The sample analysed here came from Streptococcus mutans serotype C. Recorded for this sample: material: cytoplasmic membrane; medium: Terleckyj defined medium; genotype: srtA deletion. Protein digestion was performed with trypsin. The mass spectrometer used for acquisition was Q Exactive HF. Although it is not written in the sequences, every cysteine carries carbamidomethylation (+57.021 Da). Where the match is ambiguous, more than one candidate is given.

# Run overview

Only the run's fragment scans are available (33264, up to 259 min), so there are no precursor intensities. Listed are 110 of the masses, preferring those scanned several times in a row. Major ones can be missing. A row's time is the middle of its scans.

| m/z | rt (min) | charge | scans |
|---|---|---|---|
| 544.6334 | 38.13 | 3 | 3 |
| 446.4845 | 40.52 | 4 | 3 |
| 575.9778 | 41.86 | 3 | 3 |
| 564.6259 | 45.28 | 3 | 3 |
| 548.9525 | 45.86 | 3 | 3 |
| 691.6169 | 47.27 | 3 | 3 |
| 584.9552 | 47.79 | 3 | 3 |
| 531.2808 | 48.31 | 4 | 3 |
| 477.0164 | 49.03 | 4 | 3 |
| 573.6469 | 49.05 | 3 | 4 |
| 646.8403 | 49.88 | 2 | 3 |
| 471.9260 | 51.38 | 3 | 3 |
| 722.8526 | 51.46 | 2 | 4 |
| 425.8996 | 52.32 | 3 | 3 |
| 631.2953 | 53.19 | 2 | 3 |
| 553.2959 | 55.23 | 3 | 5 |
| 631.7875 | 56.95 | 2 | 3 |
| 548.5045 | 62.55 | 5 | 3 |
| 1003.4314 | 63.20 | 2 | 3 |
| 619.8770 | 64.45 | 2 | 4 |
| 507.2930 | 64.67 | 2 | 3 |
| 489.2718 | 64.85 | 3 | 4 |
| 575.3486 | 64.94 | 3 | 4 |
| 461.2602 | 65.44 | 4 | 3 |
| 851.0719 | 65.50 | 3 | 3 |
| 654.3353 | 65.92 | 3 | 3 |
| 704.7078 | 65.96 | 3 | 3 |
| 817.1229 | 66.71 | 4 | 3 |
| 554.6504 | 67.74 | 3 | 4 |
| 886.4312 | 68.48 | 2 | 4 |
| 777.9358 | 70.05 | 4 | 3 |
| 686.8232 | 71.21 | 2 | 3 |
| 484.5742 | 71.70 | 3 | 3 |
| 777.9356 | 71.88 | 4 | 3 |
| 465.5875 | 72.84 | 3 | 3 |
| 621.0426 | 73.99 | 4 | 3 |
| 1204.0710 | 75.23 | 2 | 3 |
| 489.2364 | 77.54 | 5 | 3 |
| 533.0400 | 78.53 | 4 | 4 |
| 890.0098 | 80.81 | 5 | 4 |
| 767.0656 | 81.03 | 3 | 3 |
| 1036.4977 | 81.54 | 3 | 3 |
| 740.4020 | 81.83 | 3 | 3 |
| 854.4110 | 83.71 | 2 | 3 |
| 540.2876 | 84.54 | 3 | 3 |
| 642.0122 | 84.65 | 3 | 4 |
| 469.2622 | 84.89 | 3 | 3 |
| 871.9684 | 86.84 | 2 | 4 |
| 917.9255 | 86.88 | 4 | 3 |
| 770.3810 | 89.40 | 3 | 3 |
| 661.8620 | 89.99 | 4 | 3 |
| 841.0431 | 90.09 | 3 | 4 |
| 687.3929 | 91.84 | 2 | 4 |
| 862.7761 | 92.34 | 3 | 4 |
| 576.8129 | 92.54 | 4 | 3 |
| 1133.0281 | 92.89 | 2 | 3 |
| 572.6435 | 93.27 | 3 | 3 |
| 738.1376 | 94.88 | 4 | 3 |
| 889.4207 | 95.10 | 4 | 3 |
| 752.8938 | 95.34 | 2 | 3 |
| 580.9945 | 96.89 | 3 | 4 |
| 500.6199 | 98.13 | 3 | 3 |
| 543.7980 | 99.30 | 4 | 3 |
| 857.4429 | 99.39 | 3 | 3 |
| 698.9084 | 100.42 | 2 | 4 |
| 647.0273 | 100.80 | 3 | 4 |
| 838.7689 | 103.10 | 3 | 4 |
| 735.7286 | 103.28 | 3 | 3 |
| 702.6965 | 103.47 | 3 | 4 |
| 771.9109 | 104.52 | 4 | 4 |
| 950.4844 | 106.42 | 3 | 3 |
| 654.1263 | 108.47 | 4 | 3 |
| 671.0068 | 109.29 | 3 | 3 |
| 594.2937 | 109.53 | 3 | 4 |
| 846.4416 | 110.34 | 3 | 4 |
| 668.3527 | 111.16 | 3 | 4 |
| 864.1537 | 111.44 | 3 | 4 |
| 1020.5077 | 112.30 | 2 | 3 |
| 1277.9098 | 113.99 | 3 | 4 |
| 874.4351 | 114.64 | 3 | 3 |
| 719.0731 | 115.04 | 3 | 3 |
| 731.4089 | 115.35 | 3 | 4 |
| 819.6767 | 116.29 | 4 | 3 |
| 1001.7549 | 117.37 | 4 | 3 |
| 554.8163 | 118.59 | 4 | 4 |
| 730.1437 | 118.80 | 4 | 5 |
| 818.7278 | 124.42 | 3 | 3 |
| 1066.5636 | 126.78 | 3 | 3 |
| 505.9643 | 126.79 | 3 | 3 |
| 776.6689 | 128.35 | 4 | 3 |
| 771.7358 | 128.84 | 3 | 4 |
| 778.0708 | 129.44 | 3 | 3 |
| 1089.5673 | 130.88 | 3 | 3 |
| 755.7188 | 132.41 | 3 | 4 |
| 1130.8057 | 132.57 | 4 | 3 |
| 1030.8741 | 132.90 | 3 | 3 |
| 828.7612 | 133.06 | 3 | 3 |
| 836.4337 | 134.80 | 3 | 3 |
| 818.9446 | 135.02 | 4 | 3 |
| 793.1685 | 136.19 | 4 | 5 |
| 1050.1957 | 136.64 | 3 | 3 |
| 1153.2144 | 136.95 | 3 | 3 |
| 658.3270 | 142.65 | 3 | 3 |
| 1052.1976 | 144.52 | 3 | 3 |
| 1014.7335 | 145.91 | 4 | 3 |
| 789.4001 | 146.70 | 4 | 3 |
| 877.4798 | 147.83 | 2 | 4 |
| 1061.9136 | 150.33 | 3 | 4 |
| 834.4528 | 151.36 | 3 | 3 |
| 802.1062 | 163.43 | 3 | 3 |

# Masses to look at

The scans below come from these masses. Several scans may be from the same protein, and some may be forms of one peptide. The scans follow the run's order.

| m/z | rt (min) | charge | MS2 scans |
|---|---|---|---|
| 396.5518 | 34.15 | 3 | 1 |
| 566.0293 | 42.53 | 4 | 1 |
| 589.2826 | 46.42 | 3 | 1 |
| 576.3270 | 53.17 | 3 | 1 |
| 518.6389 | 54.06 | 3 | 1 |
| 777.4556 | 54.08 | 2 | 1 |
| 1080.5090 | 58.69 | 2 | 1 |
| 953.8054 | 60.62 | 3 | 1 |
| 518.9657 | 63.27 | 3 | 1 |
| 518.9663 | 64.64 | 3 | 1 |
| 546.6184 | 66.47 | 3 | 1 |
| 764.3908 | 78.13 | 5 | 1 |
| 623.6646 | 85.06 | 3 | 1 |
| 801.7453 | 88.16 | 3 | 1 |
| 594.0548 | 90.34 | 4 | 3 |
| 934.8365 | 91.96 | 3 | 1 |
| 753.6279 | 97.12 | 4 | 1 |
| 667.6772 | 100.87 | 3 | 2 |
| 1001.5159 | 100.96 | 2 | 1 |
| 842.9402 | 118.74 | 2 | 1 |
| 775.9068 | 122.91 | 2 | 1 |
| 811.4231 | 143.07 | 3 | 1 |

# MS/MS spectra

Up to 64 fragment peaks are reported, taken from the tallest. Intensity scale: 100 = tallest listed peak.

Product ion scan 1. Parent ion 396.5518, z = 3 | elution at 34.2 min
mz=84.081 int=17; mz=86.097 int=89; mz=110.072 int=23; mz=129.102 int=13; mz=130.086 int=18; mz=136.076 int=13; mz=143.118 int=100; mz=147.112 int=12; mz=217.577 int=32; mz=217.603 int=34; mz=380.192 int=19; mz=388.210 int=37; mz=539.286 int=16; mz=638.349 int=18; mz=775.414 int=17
Assignments: y1 (147.112), y5 (539.286), y6 (638.349), y7 (775.414), y7^2 (388.210), y1-18 (129.102), y1-17 (130.086), a2 (143.118), internal IEH (380.192), imm(K-17) (84.081), imm(L/I) (86.097), imm(H) (110.072)
Putative IDs:
1. AVIEHVSFSAK | 0.90
Protein: ABC transporter, ATP-binding protein (SMU_922, Q8DUK5)

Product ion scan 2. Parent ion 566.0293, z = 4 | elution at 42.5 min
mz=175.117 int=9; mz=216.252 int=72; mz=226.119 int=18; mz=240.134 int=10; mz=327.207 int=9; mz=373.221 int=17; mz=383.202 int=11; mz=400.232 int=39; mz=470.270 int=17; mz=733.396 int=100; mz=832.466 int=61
Assignments: y1 (175.117), y3 (400.232), y6 (733.396), y7 (832.466), y3-17 (383.202), internal PQ (226.119), internal LNNK (470.270)
Putative IDs:
1. VQDYSHDDLNNKVGYIPQR | 0.60
Protein: ABC transporter, ATP-binding protein (SMU_922, Q8DUK5), if the peptide is right

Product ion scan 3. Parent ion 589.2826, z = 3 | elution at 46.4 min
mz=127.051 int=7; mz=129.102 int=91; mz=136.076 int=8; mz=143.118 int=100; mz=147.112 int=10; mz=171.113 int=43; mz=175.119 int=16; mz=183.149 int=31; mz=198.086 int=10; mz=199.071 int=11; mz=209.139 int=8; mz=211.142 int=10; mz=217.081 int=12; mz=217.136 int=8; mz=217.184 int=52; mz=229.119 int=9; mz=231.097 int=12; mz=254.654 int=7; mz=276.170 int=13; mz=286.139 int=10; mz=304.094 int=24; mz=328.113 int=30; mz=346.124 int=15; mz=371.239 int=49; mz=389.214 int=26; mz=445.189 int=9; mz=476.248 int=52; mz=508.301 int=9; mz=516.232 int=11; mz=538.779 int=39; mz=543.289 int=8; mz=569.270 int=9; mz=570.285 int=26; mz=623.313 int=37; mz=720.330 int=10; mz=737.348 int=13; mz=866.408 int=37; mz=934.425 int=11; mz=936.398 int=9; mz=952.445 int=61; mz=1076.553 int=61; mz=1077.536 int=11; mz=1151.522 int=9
Assignments: y1 (147.112), y4 (389.214), y5 (476.248), y6 (623.313), y7 (737.348), y10 (952.445), y12 (1151.522), b2 (171.113), b3 (286.139), b5 (516.232), y1-18 (129.102), y7-17 (720.330), y10-18 (934.425), a2 (143.118), internal DTE-18 (328.113), internal DTE (346.124), internal DTEV (445.189)
Putative IDs:
1. GLDTEVAQGGTNFSGGQK | 0.99
Protein: ABC transporter, ATP-binding protein (SMU_922, Q8DUK5)

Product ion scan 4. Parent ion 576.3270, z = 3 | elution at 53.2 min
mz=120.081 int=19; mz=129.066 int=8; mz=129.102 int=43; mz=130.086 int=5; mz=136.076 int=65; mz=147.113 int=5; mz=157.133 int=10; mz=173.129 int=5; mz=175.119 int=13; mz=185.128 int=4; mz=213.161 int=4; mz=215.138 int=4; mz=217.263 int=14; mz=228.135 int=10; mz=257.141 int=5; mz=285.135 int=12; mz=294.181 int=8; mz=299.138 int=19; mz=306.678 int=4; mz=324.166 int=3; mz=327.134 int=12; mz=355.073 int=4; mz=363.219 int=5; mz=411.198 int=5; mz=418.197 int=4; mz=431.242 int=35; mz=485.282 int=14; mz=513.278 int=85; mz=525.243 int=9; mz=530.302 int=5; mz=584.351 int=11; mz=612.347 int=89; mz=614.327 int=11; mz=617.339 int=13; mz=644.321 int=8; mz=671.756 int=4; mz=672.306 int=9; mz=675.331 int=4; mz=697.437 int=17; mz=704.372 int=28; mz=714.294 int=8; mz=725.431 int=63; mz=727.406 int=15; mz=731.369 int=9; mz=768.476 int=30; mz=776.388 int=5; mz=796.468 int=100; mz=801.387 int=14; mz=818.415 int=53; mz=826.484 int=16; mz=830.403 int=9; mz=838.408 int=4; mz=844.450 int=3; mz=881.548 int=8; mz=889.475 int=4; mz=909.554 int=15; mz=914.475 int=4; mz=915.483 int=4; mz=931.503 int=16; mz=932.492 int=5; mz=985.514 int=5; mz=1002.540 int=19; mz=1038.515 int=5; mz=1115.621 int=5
Assignments: y1 (147.113), y2 (294.181), y3 (431.242), y5 (617.339), y6 (704.372), y7 (818.415), y8 (931.503), y9 (1002.540), y10 (1115.621), b4 (513.278), b4^2 (257.141), b5 (612.347), b5^2 (306.678), b6 (725.431), b6^2 (363.219), b7 (796.468), b8 (909.554), y1-18 (129.102), y1-17 (130.086), y7-17 (801.387), y8-17 (914.475), y9-17 (985.514), a4 (485.282), a5 (584.351), a6 (697.437), a7 (768.476), internal LA-28 (157.133), internal LA (185.128), internal VL (213.161), internal IN (228.135), internal HF (285.135), internal SVH (324.166), internal SSVH (411.198), imm(F) (120.081), y8-17+i (915.483)
Putative IDs:
1. RINEVLALNSSVHFK | 0.99
Protein: ABC transporter, ATP-binding protein (SMU_922, Q8DUK5)

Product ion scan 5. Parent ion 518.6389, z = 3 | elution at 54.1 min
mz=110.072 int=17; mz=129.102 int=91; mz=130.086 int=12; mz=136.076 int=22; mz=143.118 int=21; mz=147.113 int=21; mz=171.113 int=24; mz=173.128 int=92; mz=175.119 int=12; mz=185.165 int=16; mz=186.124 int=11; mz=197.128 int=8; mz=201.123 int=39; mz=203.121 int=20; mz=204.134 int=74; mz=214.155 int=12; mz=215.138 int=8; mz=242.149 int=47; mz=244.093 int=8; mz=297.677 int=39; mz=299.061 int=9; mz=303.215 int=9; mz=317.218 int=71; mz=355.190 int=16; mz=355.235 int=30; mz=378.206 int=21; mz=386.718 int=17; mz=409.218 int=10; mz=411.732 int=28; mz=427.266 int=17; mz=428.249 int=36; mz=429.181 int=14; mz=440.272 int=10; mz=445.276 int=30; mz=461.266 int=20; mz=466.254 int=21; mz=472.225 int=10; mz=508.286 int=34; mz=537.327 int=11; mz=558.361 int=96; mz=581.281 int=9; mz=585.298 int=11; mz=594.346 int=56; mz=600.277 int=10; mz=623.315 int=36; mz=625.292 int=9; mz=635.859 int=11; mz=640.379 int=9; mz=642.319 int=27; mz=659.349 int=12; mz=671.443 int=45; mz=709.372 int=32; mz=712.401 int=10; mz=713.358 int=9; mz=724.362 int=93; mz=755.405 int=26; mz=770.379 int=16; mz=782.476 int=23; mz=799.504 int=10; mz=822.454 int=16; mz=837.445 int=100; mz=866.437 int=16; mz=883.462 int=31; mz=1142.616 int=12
Assignments: y1 (147.113), y2 (204.134), y3 (317.218), y4 (445.276), y5 (558.361), y6 (671.443), y7 (799.504), y10 (1142.616), y11^2 (635.859), b2 (171.113), b6 (640.379), b7 (755.405), b7^2 (378.206), b8 (883.462), y1-18 (129.102), y1-17 (130.086), y2-18 (186.124), y4-18 (427.266), y4-17 (428.249), y7-17 (782.476), y13-17^2 (712.401), b8-17 (866.437), a2 (143.118), internal QIL (355.235)
Putative IDs:
1. LGLKNNDQILQIGK | 0.99
Protein: Eep protein-like protein (SMU_1784c, Q8DSJ8)
Likely also present: SIITDVYAR, charge 2, m/z 519.28; its peaks: y1 (175.119), b2 (201.123), y3 (409.218), y4 (508.286), y5 (623.315), y6 (724.362), y7 (837.445)

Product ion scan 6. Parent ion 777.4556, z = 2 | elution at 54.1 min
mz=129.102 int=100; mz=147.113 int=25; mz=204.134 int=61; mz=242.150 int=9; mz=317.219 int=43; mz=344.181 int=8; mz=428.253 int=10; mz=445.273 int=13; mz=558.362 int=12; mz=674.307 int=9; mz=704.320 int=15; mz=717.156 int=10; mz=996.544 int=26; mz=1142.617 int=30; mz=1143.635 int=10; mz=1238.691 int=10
Same neutral mass as scan 5, in a different charge state and at about the same time. Shared peaks include that scan's y1, y2, y3, y4, y5 and y10.
Assignments: y1 (147.113), y2 (204.134), y3 (317.219), y4 (445.273), y5 (558.362), y10 (1142.617), b9 (996.544), y1-18 (129.102), y4-17 (428.253), internal QI (242.150)
Putative IDs:
1. LGLKNNDQILQIGK | 0.90
Protein: Eep protein-like protein (SMU_1784c, Q8DSJ8)

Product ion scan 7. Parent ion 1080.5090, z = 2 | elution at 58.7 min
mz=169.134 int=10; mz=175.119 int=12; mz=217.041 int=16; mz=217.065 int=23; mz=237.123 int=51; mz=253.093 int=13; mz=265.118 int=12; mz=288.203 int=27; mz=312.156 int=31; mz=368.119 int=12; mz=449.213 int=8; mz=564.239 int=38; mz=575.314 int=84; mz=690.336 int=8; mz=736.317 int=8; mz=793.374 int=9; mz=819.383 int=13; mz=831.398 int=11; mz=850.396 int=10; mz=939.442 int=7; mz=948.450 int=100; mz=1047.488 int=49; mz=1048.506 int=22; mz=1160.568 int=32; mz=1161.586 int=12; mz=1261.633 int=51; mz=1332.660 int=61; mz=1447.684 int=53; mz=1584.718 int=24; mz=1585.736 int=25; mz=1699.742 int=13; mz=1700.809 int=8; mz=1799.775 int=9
Assignments: y1 (175.119), y2 (288.203), y5 (575.314), y6 (690.336), y7 (819.383), y9 (1047.488), y10 (1160.568), y11 (1261.633), y12 (1332.660), y13 (1447.684), y15^2 (850.396), y17^2 (948.450), b2 (265.118), y17-18^2 (939.442), a2 (237.123), internal DH (253.093), internal PVD (312.156), internal DHD (368.119), internal PVDH (449.213), internal PVDHD (564.239)
Putative IDs:
1. TYPVDHDATIVEEDGTEIR | 0.99
Protein: Eep protein-like protein (SMU_1784c, Q8DSJ8)

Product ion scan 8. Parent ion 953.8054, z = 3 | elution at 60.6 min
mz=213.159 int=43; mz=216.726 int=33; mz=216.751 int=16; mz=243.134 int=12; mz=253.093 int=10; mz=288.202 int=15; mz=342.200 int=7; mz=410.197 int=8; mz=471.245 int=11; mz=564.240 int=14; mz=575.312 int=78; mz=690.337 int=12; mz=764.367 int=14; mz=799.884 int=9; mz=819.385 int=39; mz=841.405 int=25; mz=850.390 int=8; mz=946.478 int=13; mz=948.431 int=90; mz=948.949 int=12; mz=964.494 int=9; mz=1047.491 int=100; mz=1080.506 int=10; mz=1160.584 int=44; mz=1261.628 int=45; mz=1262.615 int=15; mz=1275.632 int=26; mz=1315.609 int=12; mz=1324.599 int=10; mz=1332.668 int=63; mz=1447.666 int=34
Compared with scan 7, the neutral mass is about 699.39 Da heavier. Shared peaks include that scan's y6, y7, y9, y10, y11, y12, y13 and y15^2. Shifted by that mass: that scan's b2 to 964.494 (b8 here).
Assignments: y2 (288.202), y5 (575.312), y6 (690.337), y7 (819.385), y7^2 (410.197), y8 (948.431), y9 (1047.491), y10 (1160.584), y11 (1261.628), y12 (1332.668), y13 (1447.666), y15^2 (850.390), y19^2 (1080.506), b2 (213.159), b3 (342.200), b4 (471.245), b8 (964.494), b11 (1275.632), b13^2 (764.367), b14^2 (799.884), y23-17^2 (1315.609), b8-18 (946.478), b15-18^2 (841.405), internal LE (243.134), internal DH (253.093), internal PVDHD (564.240)
Putative IDs:
1. VLEETKTYPVDHDATIVEEDGTEIR | 0.99
Protein: Eep protein-like protein (SMU_1784c, Q8DSJ8)

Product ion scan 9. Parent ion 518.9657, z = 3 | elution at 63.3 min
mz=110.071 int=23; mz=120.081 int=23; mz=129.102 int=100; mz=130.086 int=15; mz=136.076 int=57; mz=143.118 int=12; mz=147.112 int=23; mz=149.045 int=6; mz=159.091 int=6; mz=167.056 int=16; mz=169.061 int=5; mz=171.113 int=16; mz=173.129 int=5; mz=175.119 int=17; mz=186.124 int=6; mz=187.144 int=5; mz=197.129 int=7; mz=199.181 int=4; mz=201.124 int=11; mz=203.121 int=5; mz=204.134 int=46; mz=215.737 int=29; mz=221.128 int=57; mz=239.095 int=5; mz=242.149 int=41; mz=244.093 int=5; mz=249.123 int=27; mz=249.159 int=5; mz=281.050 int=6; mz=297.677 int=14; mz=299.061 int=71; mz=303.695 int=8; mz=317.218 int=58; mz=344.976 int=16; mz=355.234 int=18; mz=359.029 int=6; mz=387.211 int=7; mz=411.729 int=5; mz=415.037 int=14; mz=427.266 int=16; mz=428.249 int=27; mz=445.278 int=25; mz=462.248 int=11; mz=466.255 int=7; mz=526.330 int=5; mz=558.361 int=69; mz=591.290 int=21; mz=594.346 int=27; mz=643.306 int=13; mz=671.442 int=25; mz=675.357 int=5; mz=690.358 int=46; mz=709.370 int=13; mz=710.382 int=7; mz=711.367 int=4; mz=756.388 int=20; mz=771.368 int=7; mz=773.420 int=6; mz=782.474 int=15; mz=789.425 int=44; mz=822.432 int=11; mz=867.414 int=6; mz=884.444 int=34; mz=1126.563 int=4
Against scan 6, the neutral mass is about 0.98 Da heavier. Shared peaks include that scan's y1, y2, y3, y4 and y5.
Assignments: y1 (147.112), y2 (204.134), y3 (317.218), y4 (445.278), y5 (558.361), y6 (671.442), b2 (171.113), b5 (526.330), b7 (756.388), b8 (884.444), y1-18 (129.102), y1-17 (130.086), y2-18 (186.124), y4-18 (427.266), y4-17 (428.249), y7-17 (782.474), y10-17 (1126.563), b8-17 (867.414), a2 (143.118), internal QIL (355.234)
Putative IDs:
1. LGLKNN[+0.9840]DQILQIGK | 0.70
2. LGLKN[+0.9840]NDQILQIGK | 0.25
Protein: Eep protein-like protein (SMU_1784c, Q8DSJ8)

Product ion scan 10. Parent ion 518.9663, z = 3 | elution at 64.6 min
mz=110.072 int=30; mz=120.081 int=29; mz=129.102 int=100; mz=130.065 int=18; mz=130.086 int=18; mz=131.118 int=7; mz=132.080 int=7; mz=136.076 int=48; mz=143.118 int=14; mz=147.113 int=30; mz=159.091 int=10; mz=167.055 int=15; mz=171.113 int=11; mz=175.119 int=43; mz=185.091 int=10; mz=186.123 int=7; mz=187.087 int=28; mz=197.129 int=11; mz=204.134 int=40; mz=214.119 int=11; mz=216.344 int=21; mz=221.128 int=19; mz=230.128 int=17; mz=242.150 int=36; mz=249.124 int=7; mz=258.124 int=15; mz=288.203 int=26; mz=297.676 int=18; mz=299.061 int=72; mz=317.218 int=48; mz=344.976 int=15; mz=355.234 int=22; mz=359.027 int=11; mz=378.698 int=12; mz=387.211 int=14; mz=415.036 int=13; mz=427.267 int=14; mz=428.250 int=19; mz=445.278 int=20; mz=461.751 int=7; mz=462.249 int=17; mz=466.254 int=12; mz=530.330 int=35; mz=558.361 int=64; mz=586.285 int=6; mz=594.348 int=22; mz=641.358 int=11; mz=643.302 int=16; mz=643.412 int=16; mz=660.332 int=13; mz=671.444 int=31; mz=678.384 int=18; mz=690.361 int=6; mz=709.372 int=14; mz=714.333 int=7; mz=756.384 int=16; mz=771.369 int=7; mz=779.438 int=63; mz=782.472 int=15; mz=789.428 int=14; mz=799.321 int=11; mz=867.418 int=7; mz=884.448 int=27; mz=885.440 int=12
Relative to scan 6, the neutral mass is about 0.98 Da heavier. Recurring here: that scan's y1, y2, y3, y4 and y5.
Assignments: y1 (147.113), y2 (204.134), y3 (317.218), y4 (445.278), y5 (558.361), y6 (671.444), b2 (171.113), b6 (641.358), b7 (756.384), b7^2 (378.698), b8 (884.448), y1-18 (129.102), y1-17 (130.086), y2-18 (186.123), y4-18 (427.267), y4-17 (428.250), y7-17 (782.472), b8-17 (867.418), a2 (143.118), internal QIL (355.234)
Putative IDs:
1. LGLKN[+0.9840]NDQILQIGK | 0.55
2. LGLKNN[+0.9840]DQILQIGK | 0.45
Protein: Eep protein-like protein (SMU_1784c, Q8DSJ8)

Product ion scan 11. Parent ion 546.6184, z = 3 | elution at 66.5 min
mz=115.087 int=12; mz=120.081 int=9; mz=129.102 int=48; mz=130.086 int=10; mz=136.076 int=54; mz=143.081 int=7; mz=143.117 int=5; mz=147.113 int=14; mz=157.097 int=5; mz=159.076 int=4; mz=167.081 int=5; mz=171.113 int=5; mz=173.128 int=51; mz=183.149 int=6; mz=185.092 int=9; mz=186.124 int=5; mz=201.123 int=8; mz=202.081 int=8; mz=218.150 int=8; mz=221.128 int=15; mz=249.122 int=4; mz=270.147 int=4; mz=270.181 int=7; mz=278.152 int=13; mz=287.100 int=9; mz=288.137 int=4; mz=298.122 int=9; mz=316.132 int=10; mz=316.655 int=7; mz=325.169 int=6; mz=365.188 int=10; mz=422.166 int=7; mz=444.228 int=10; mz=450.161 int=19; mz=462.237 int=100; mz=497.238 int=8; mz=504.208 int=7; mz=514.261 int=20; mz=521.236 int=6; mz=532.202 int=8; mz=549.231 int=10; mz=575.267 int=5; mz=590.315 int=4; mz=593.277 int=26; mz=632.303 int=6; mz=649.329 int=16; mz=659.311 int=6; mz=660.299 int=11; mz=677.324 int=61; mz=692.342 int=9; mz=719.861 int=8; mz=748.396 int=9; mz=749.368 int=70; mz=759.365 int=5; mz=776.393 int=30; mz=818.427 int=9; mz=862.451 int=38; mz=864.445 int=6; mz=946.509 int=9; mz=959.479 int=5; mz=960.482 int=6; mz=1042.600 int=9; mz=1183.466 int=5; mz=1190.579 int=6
Assignments: y1 (147.113), y2 (278.152), y3 (365.188), y4 (462.237), y5 (593.277), y6 (692.342), y7 (749.368), y8 (862.451), b5 (514.261), b6 (677.324), b7 (776.393), y1-18 (129.102), y1-17 (130.086), y4-18 (444.228), y5-18 (575.267), y5-18^2 (288.137), b5-17 (497.238), b5-17^2 (249.122), b6-18 (659.311), b6-17 (660.299), b7-17 (759.365), a6 (649.329), a7 (748.396), internal IG-28 (143.117), internal GV (157.097), internal PS-18 (167.081), internal IG (171.113), internal PS (185.092), internal VIG (270.181), internal N[+0.9840]GN (287.100), internal MPS-18 (298.122), internal MPS (316.132), internal N[+0.9840]GNY (450.161), imm(Y) (136.076)
Putative IDs:
1. KVN[+0.9840]GNYVIGVMPSMK | 0.85
2. KVNGN[+0.9840]YVIGVMPSMK | 0.10
Protein: Eep protein-like protein (SMU_1784c, Q8DSJ8)

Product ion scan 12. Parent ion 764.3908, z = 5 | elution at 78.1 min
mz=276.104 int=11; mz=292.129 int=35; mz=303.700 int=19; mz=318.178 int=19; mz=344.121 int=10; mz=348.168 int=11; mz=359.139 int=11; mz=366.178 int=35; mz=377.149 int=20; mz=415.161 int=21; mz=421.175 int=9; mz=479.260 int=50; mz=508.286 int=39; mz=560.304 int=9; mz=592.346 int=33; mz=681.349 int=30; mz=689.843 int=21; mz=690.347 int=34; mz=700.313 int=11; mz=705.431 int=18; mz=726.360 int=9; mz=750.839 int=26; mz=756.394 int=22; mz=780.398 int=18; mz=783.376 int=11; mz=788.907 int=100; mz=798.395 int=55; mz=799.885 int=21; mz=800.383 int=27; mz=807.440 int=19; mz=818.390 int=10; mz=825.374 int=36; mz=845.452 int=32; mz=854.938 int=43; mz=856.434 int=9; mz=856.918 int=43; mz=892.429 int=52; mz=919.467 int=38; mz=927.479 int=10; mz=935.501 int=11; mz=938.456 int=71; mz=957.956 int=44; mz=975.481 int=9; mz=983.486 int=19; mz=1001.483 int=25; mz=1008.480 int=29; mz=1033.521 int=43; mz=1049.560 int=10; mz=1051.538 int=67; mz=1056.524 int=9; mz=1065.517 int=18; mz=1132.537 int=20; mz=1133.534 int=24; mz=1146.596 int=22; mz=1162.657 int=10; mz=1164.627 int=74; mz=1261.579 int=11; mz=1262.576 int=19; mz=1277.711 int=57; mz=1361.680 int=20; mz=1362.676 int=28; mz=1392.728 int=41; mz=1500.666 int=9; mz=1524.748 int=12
Assignments: y3 (318.178), y5 (560.304), y7 (818.390), y9 (1033.521), y10 (1146.596), y12 (1361.680), y12^2 (681.349), y13 (1524.748), y14^2 (798.395), y15^2 (854.938), y16^2 (919.467), y17^2 (983.486), b8 (807.440), b10 (1049.560), b11 (1162.657), b15^2 (788.907), b16^2 (845.452), y7-18 (800.383), y18-17^2 (1056.524), b15-17^2 (780.398), internal NND (344.121), internal HKEL (508.286), y12+i (1362.676)
Putative IDs:
1. VVGQGTHKELLANNDIYQEIAYSQLSKEELENGK | 0.90
Protein: ABC transporter, ATP-binding protein (SMU_922, Q8DUK5)

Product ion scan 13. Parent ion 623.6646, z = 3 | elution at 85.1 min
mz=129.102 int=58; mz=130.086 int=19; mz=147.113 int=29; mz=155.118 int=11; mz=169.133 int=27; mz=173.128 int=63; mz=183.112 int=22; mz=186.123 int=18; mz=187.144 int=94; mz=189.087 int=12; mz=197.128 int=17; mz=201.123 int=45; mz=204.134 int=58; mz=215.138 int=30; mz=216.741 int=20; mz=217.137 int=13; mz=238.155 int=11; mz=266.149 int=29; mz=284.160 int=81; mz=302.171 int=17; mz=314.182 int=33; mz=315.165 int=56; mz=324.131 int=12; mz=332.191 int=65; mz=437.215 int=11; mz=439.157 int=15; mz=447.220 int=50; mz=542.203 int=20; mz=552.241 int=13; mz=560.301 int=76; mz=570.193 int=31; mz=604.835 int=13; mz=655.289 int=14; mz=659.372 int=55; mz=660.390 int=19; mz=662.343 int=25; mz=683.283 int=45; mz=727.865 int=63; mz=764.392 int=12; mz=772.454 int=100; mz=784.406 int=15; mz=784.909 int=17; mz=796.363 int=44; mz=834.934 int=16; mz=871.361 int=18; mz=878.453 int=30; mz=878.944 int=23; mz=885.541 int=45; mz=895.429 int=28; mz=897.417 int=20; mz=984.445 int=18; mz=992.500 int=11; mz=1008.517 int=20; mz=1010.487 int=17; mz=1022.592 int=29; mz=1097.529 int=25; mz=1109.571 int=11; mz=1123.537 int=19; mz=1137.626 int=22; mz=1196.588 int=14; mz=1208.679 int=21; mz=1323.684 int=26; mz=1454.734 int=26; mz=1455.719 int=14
Assignments: y1 (147.113), y2 (204.134), y3 (332.191), y4 (447.220), y5 (560.301), y6 (659.372), y7 (772.454), y8 (885.541), y9 (1022.592), y10 (1137.626), y11^2 (604.835), y12 (1323.684), y12^2 (662.343), y13 (1454.734), y13^2 (727.865), y14^2 (784.406), y15^2 (834.934), y16^2 (878.453), b2 (201.123), b3 (302.171), b9 (984.445), b10 (1097.529), y1-18 (129.102), y1-17 (130.086), y2-18 (186.123), y3-18 (314.182), y3-17 (315.165), b2-18 (183.112), b3-18 (284.160), a2 (173.128), internal TI-28 (187.144), internal ST (189.087), internal TI-18 (197.128), internal TI (215.138), internal ADH (324.131), internal ADHI (437.215), internal DADH (439.157), y14^2+i (784.909)
Putative IDs:
1. ISTIMDADHILVLDQGK | 0.99
Protein: ABC transporter, ATP-binding protein (SMU_922, Q8DUK5)

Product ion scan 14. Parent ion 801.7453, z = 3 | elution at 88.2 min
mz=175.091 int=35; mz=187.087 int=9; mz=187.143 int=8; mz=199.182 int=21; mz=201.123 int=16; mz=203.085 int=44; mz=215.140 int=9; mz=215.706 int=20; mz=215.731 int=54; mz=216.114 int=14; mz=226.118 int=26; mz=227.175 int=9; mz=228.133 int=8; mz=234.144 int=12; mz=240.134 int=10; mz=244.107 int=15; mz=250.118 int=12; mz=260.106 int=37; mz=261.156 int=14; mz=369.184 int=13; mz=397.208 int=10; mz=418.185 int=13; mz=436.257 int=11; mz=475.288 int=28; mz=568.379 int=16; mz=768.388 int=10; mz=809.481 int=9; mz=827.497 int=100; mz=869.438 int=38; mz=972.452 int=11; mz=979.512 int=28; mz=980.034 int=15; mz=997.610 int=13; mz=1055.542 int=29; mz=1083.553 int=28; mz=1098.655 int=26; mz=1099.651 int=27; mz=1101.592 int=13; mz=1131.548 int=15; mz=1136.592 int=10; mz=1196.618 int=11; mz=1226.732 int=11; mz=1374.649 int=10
Assignments: y2 (261.156), y4 (475.288), y8 (827.497), y10 (997.610), y11 (1098.655), y12 (1226.732), y22^2 (1136.592), b2 (203.085), b3 (260.106), y8-18 (809.481), a2 (175.091), internal LT-28 (187.143), internal LT (215.140), internal GW-28 (216.114), internal LN (228.133), internal PAA (240.134), internal GW (244.107), y11+i (1099.651)
Putative IDs:
1. MAGWGEDTSEIKTGIPAALTLNK | 0.90
Protein: Eep protein-like protein (SMU_1784c, Q8DSJ8)

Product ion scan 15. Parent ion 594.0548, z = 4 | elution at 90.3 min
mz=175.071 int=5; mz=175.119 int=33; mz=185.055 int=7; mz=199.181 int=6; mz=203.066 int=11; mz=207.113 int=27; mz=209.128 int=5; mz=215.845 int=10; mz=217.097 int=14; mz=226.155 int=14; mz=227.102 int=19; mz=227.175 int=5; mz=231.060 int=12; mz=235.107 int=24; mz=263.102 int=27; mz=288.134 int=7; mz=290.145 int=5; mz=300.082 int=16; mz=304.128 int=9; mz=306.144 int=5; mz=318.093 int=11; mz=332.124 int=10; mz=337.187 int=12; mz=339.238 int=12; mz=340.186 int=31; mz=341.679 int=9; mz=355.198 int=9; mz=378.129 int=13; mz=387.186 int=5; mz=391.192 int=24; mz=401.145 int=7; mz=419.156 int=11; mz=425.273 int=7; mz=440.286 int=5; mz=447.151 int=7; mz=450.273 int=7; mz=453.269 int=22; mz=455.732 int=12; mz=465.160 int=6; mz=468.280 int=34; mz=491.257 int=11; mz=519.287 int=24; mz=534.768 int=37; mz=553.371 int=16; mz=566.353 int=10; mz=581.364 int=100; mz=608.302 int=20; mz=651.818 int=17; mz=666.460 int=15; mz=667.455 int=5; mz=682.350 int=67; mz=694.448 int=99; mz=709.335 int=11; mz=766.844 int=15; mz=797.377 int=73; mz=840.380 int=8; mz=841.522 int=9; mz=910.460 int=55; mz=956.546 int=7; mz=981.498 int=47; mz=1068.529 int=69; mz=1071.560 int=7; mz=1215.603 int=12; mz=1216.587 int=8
Assignments: y1 (175.119), y2 (290.145), y3 (391.192), y4 (519.287), y5 (682.350), y5^2 (341.679), y6 (797.377), y7 (910.460), y7^2 (455.732), y8 (981.498), y8^2 (491.257), y9 (1068.529), y9^2 (534.768), y10 (1215.603), y10^2 (608.302), y11^2 (651.818), y12^2 (709.335), y13^2 (766.844), y14^2 (840.380), b2 (226.155), b3 (355.198), b4 (468.280), b5 (581.364), b6 (694.448), b7 (841.522), b8 (956.546), b9 (1071.560), b2-17 (209.128), b3-18 (337.187), b4-18 (450.273), a4 (440.286), a5 (553.371), internal DS-28 (175.071), internal DS-18 (185.055), internal IL-28 (199.181), internal DS (203.066), internal SF-28 (207.113), internal SF-18 (217.097), internal PE (227.102), internal IL (227.175), internal DD (231.060), internal SF (235.107), internal FD (263.102), internal FSA-18 (288.134), internal DDS-18 (300.082), internal FSA (306.144), internal DDS (318.093), internal PEI (340.186), internal FDD (378.129), internal SALD (387.186), internal PEIL (453.269), internal FDDS (465.160), internal PEILI (566.353)
Putative IDs:
1. KPEILIFDDSFSALDYKTDR | 0.99
Protein: ABC transporter, ATP-binding protein (SMU_922, Q8DUK5)

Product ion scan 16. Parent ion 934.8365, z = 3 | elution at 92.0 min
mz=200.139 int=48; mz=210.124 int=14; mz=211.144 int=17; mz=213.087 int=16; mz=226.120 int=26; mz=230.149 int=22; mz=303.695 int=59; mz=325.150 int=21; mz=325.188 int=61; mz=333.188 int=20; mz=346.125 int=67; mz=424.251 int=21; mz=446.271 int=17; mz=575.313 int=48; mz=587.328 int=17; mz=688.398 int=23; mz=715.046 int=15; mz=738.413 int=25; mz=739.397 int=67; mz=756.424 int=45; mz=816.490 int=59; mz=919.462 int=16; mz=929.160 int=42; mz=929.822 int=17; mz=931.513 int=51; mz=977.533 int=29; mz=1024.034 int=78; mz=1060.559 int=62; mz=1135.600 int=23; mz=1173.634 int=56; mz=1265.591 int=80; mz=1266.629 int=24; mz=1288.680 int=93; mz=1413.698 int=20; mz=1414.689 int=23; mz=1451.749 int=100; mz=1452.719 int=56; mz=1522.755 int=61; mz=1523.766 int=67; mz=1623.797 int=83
Assignments: y3 (333.188), y4 (446.271), y5 (575.313), y6 (688.398), y7 (816.490), y8 (931.513), y9 (1060.559), y10 (1173.634), y10^2 (587.328), y11 (1288.680), y12 (1451.749), y13 (1522.755), y14 (1623.797), y18^2 (1024.034), b7 (756.424), b2-18 (210.124), b3-18 (325.150), b7-18 (738.413), b7-17 (739.397), a2 (200.139), prec-17^3 (929.160), internal LP (211.144), internal KT (230.149), internal PIN (325.188), internal PINV (424.251), y13+i (1523.766)
Putative IDs:
1. QVDKTALPINVTAYDLEDKLEITGR | 0.99
Protein: Eep protein-like protein (SMU_1784c, Q8DSJ8)

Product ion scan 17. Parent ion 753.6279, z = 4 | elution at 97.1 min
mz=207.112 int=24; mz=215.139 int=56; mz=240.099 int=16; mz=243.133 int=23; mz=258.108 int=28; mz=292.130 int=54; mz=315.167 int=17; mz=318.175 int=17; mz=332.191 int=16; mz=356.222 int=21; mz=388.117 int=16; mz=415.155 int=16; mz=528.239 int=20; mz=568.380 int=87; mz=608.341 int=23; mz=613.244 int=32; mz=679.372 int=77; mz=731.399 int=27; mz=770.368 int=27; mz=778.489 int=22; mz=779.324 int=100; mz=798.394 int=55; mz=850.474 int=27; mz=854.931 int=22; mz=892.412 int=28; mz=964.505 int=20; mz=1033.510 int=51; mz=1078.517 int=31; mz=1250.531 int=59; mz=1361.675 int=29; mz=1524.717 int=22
Against scan 12, this peptide measures about 806.44 Da lighter. Shared peaks include scan 12's y3, y9, y12, y13, y14^2 and y15^2. Moved by the same mass: that scan's b11 to 356.222 (b3 here).
Assignments: y3 (318.175), y9 (1033.510), y12 (1361.675), y13 (1524.717), y14^2 (798.394), y15^2 (854.931), b2 (243.133), b3 (356.222), b7 (770.368), a2 (215.139), internal ANND (415.155)
Putative IDs:
1. ELLANNDIYQEIAYSQLSKEELENGK | 0.90
Protein: ABC transporter, ATP-binding protein (SMU_922, Q8DUK5)
Likely also present: KNILVPEAAEDLDGLAYLQGK, charge 3, m/z 753.07; its peaks: y3 (332.191), b5 (568.380), y5 (608.341), y6 (679.372), y9 (964.505)

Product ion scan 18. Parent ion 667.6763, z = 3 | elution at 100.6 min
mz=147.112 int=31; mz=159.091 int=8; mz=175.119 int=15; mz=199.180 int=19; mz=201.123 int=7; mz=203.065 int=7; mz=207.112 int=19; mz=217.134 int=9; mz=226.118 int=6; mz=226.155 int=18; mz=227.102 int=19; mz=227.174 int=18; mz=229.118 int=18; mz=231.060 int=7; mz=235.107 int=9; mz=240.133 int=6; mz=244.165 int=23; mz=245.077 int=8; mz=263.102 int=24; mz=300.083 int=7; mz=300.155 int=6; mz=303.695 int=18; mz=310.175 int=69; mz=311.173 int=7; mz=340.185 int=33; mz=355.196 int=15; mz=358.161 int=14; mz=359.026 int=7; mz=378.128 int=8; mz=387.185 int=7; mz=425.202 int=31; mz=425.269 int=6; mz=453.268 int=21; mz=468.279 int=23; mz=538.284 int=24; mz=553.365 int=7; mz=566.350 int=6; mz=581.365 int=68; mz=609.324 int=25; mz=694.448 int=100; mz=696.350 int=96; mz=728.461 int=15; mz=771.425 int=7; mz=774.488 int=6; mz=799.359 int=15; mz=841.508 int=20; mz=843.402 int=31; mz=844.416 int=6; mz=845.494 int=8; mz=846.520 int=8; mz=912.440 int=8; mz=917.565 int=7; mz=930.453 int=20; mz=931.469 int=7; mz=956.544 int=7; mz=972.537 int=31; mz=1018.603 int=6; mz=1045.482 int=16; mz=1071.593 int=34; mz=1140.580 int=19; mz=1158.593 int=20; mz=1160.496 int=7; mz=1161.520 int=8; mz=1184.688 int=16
Relative to scan 15, this peptide measures about 372.18 Da lighter. The peaks in common include that scan's b2, b3, b4, b5, b6, b7 and b8. Moved by the same mass: scan 15's y5 to 310.175 (y2 here), y6 to 425.202 (y3 here), y7 to 538.284 (y4 here), y8 to 609.324 (y5 here), y9 to 696.350 (y6 here).
Assignments: y1 (147.112), y2 (310.175), y3 (425.202), y4 (538.284), y5 (609.324), y6 (696.350), y8 (930.453), y9 (1045.482), y10 (1160.496), b2 (226.155), b3 (355.196), b4 (468.279), b5 (581.365), b6 (694.448), b7 (841.508), b8 (956.544), b10 (1158.593), y8-18 (912.440), b10-18 (1140.580), a5 (553.365), internal IL-28 (199.180), internal LD-28 (201.123), internal DS (203.065), internal SF-28 (207.112), internal PE (227.102), internal IL (227.174), internal LD (229.118), internal DD (231.060), internal SF (235.107), internal FD (263.102), internal ALD (300.155), internal PEI (340.185), internal FDD (378.128), internal SALD (387.185), internal PEIL (453.268), internal PEILI (566.350)
Putative IDs:
1. KPEILIFDDSFSALDYK | 0.99
Protein: ABC transporter, ATP-binding protein (SMU_922, Q8DUK5)

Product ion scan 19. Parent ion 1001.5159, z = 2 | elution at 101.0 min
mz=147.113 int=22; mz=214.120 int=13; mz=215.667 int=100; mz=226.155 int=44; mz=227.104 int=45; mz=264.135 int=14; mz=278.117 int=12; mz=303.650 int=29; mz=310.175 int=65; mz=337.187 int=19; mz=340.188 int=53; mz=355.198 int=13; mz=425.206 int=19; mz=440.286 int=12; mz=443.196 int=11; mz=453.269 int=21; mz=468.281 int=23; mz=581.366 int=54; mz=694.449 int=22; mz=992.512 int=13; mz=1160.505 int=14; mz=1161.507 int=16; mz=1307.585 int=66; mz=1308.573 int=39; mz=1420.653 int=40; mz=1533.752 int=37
Assignments: y1 (147.113), y2 (310.175), y3 (425.206), y10 (1160.505), y11 (1307.585), y12 (1420.653), y13 (1533.752), b2 (226.155), b3 (355.198), b4 (468.281), b5 (581.366), b6 (694.449), b3-18 (337.187), a4 (440.286), prec-17^2 (992.512), internal PE (227.104), internal PEI (340.188), internal PEIL (453.269), y10+i (1161.507)
Putative IDs:
1. KPEILIFDDSFSALDYK at M+1 | 0.98
Protein: ABC transporter, ATP-binding protein (SMU_922, Q8DUK5)

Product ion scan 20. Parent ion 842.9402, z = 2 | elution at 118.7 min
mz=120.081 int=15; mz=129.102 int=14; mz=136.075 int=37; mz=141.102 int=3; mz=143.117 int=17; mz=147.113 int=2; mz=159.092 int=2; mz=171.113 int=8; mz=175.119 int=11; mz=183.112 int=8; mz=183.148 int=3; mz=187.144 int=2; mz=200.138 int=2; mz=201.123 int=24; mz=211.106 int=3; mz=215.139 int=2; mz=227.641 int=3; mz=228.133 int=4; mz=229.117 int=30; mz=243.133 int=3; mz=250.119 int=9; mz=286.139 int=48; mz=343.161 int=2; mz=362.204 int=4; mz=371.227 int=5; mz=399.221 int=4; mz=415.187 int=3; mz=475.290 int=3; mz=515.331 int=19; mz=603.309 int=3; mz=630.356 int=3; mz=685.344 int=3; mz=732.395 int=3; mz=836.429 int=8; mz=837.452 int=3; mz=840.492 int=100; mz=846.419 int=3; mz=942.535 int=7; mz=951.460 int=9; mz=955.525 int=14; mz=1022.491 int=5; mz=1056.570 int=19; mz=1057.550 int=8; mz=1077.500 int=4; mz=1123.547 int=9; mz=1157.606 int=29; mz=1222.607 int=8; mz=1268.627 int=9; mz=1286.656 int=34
Assignments: y1 (175.119), y4 (515.331), y5 (630.356), y7 (840.492), y8 (955.525), y9 (1056.570), y10 (1157.606), y11 (1286.656), b2 (229.117), b3 (286.139), b4 (399.221), y11-18 (1268.627), b2-18 (211.106), a2 (201.123), a4 (371.227), internal LG-28 (143.117), internal LG (171.113), internal NL-28 (200.138), internal IE-28 (215.139), internal NL (228.133), internal IE (243.133), internal LDN (343.161)
Putative IDs:
1. DLGIETTDPLDNLLR | 0.99
Protein: NAD(P)H-dependent oxidoreductase (IGS65_001600, A0AAX1K379)

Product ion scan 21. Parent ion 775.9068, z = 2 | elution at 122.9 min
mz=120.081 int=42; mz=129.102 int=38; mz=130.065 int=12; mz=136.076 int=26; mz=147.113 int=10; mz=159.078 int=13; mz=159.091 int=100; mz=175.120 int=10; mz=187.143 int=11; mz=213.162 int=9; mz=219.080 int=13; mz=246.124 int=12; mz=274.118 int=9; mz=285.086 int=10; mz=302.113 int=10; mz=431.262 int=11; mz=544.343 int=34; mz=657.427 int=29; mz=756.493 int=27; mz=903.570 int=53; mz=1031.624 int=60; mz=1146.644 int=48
Assignments: y1 (147.113), y4 (431.262), y5 (544.343), y6 (657.427), y7 (756.493), y8 (903.570), y10 (1031.624), y11 (1146.644), b2 (219.080), y1-18 (129.102), internal SW-28 (246.124), internal SW (274.118), internal WD (302.113), imm(F) (120.081), imm(W) (159.091)
Putative IDs:
1. MSWDGAFVILNGLK | 0.99
Protein: Eep protein-like protein (SMU_1784c, Q8DSJ8)

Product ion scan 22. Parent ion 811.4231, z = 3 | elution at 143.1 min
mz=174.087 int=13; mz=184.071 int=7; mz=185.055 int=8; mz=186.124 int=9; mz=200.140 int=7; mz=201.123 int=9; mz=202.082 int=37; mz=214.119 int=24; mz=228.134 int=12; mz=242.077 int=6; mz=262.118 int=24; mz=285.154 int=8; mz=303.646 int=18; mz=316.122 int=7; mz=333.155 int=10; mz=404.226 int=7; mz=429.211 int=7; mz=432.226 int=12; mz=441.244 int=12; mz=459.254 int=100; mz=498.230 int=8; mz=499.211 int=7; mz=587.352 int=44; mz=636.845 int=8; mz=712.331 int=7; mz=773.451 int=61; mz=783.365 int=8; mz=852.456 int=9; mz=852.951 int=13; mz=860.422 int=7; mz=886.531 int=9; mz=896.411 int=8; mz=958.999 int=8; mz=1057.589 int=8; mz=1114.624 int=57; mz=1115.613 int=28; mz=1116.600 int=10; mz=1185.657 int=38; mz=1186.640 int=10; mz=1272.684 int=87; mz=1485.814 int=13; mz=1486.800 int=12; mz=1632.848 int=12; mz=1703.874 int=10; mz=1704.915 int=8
Assignments: none
Putative IDs: unassigned

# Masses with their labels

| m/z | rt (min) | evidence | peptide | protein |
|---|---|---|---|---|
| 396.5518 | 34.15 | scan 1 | AVIEHVSFSAK | ABC transporter, ATP-binding protein (Q8DUK5) |
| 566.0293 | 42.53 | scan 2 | VQDYSHDDLNNKVGYIPQR (uncertain) | ABC transporter, ATP-binding protein (Q8DUK5), if the peptide is right |
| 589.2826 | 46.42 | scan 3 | GLDTEVAQGGTNFSGGQK | ABC transporter, ATP-binding protein (Q8DUK5) |
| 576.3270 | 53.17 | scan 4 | RINEVLALNSSVHFK | ABC transporter, ATP-binding protein (Q8DUK5) |
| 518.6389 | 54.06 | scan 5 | LGLKNNDQILQIGK | Eep protein-like protein (Q8DSJ8) |
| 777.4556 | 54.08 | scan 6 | LGLKNNDQILQIGK | Eep protein-like protein (Q8DSJ8) |
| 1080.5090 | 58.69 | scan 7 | TYPVDHDATIVEEDGTEIR | Eep protein-like protein (Q8DSJ8) |
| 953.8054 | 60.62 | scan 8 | VLEETKTYPVDHDATIVEEDGTEIR | Eep protein-like protein (Q8DSJ8) |
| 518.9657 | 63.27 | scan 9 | LGLKNN[+0.9840]DQILQIGK (site uncertain) | Eep protein-like protein (Q8DSJ8) |
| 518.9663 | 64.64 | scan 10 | LGLKN[+0.9840]NDQILQIGK (site uncertain) | Eep protein-like protein (Q8DSJ8) |
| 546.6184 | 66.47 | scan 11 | KVN[+0.9840]GNYVIGVMPSMK (site uncertain) | Eep protein-like protein (Q8DSJ8) |
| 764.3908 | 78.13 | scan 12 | VVGQGTHKELLANNDIYQEIAYSQLSKEELENGK | ABC transporter, ATP-binding protein (Q8DUK5) |
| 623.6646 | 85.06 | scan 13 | ISTIMDADHILVLDQGK | ABC transporter, ATP-binding protein (Q8DUK5) |
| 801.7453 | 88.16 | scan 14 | MAGWGEDTSEIKTGIPAALTLNK | Eep protein-like protein (Q8DSJ8) |
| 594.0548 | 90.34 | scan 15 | KPEILIFDDSFSALDYKTDR | ABC transporter, ATP-binding protein (Q8DUK5) |
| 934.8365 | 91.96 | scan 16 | QVDKTALPINVTAYDLEDKLEITGR | Eep protein-like protein (Q8DSJ8) |
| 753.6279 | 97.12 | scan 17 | ELLANNDIYQEIAYSQLSKEELENGK | ABC transporter, ATP-binding protein (Q8DUK5) |
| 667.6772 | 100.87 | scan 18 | KPEILIFDDSFSALDYK | ABC transporter, ATP-binding protein (Q8DUK5) |
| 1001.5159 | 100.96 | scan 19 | KPEILIFDDSFSALDYK at M+1 | ABC transporter, ATP-binding protein (Q8DUK5) |
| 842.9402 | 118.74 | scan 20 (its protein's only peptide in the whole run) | DLGIETTDPLDNLLR | NAD(P)H-dependent oxidoreductase (A0AAX1K379) (rests on one peptide) |
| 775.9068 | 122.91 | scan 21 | MSWDGAFVILNGLK | Eep protein-like protein (Q8DSJ8) |
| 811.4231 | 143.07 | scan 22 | not assigned | - |

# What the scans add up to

- Scans 1, 3, 4, 12, 13, 15, 17, 18 and 19: 8 peptides of ABC transporter, ATP-binding protein (SMU_922, Q8DUK5). These scans cover residues 324-338, 366-376, 480-497, 509-528 and 550-600 of its 600 residues. Scan 2 may belong here too.
- Scans 5, 6, 7, 8, 9, 10, 11, 14, 16 and 21: 7 peptides of Eep protein-like protein (SMU_1784c, Q8DSJ8). These scans cover residues 68-90, 103-152, 216-229, 274-288 and 301-314 of its 419 residues.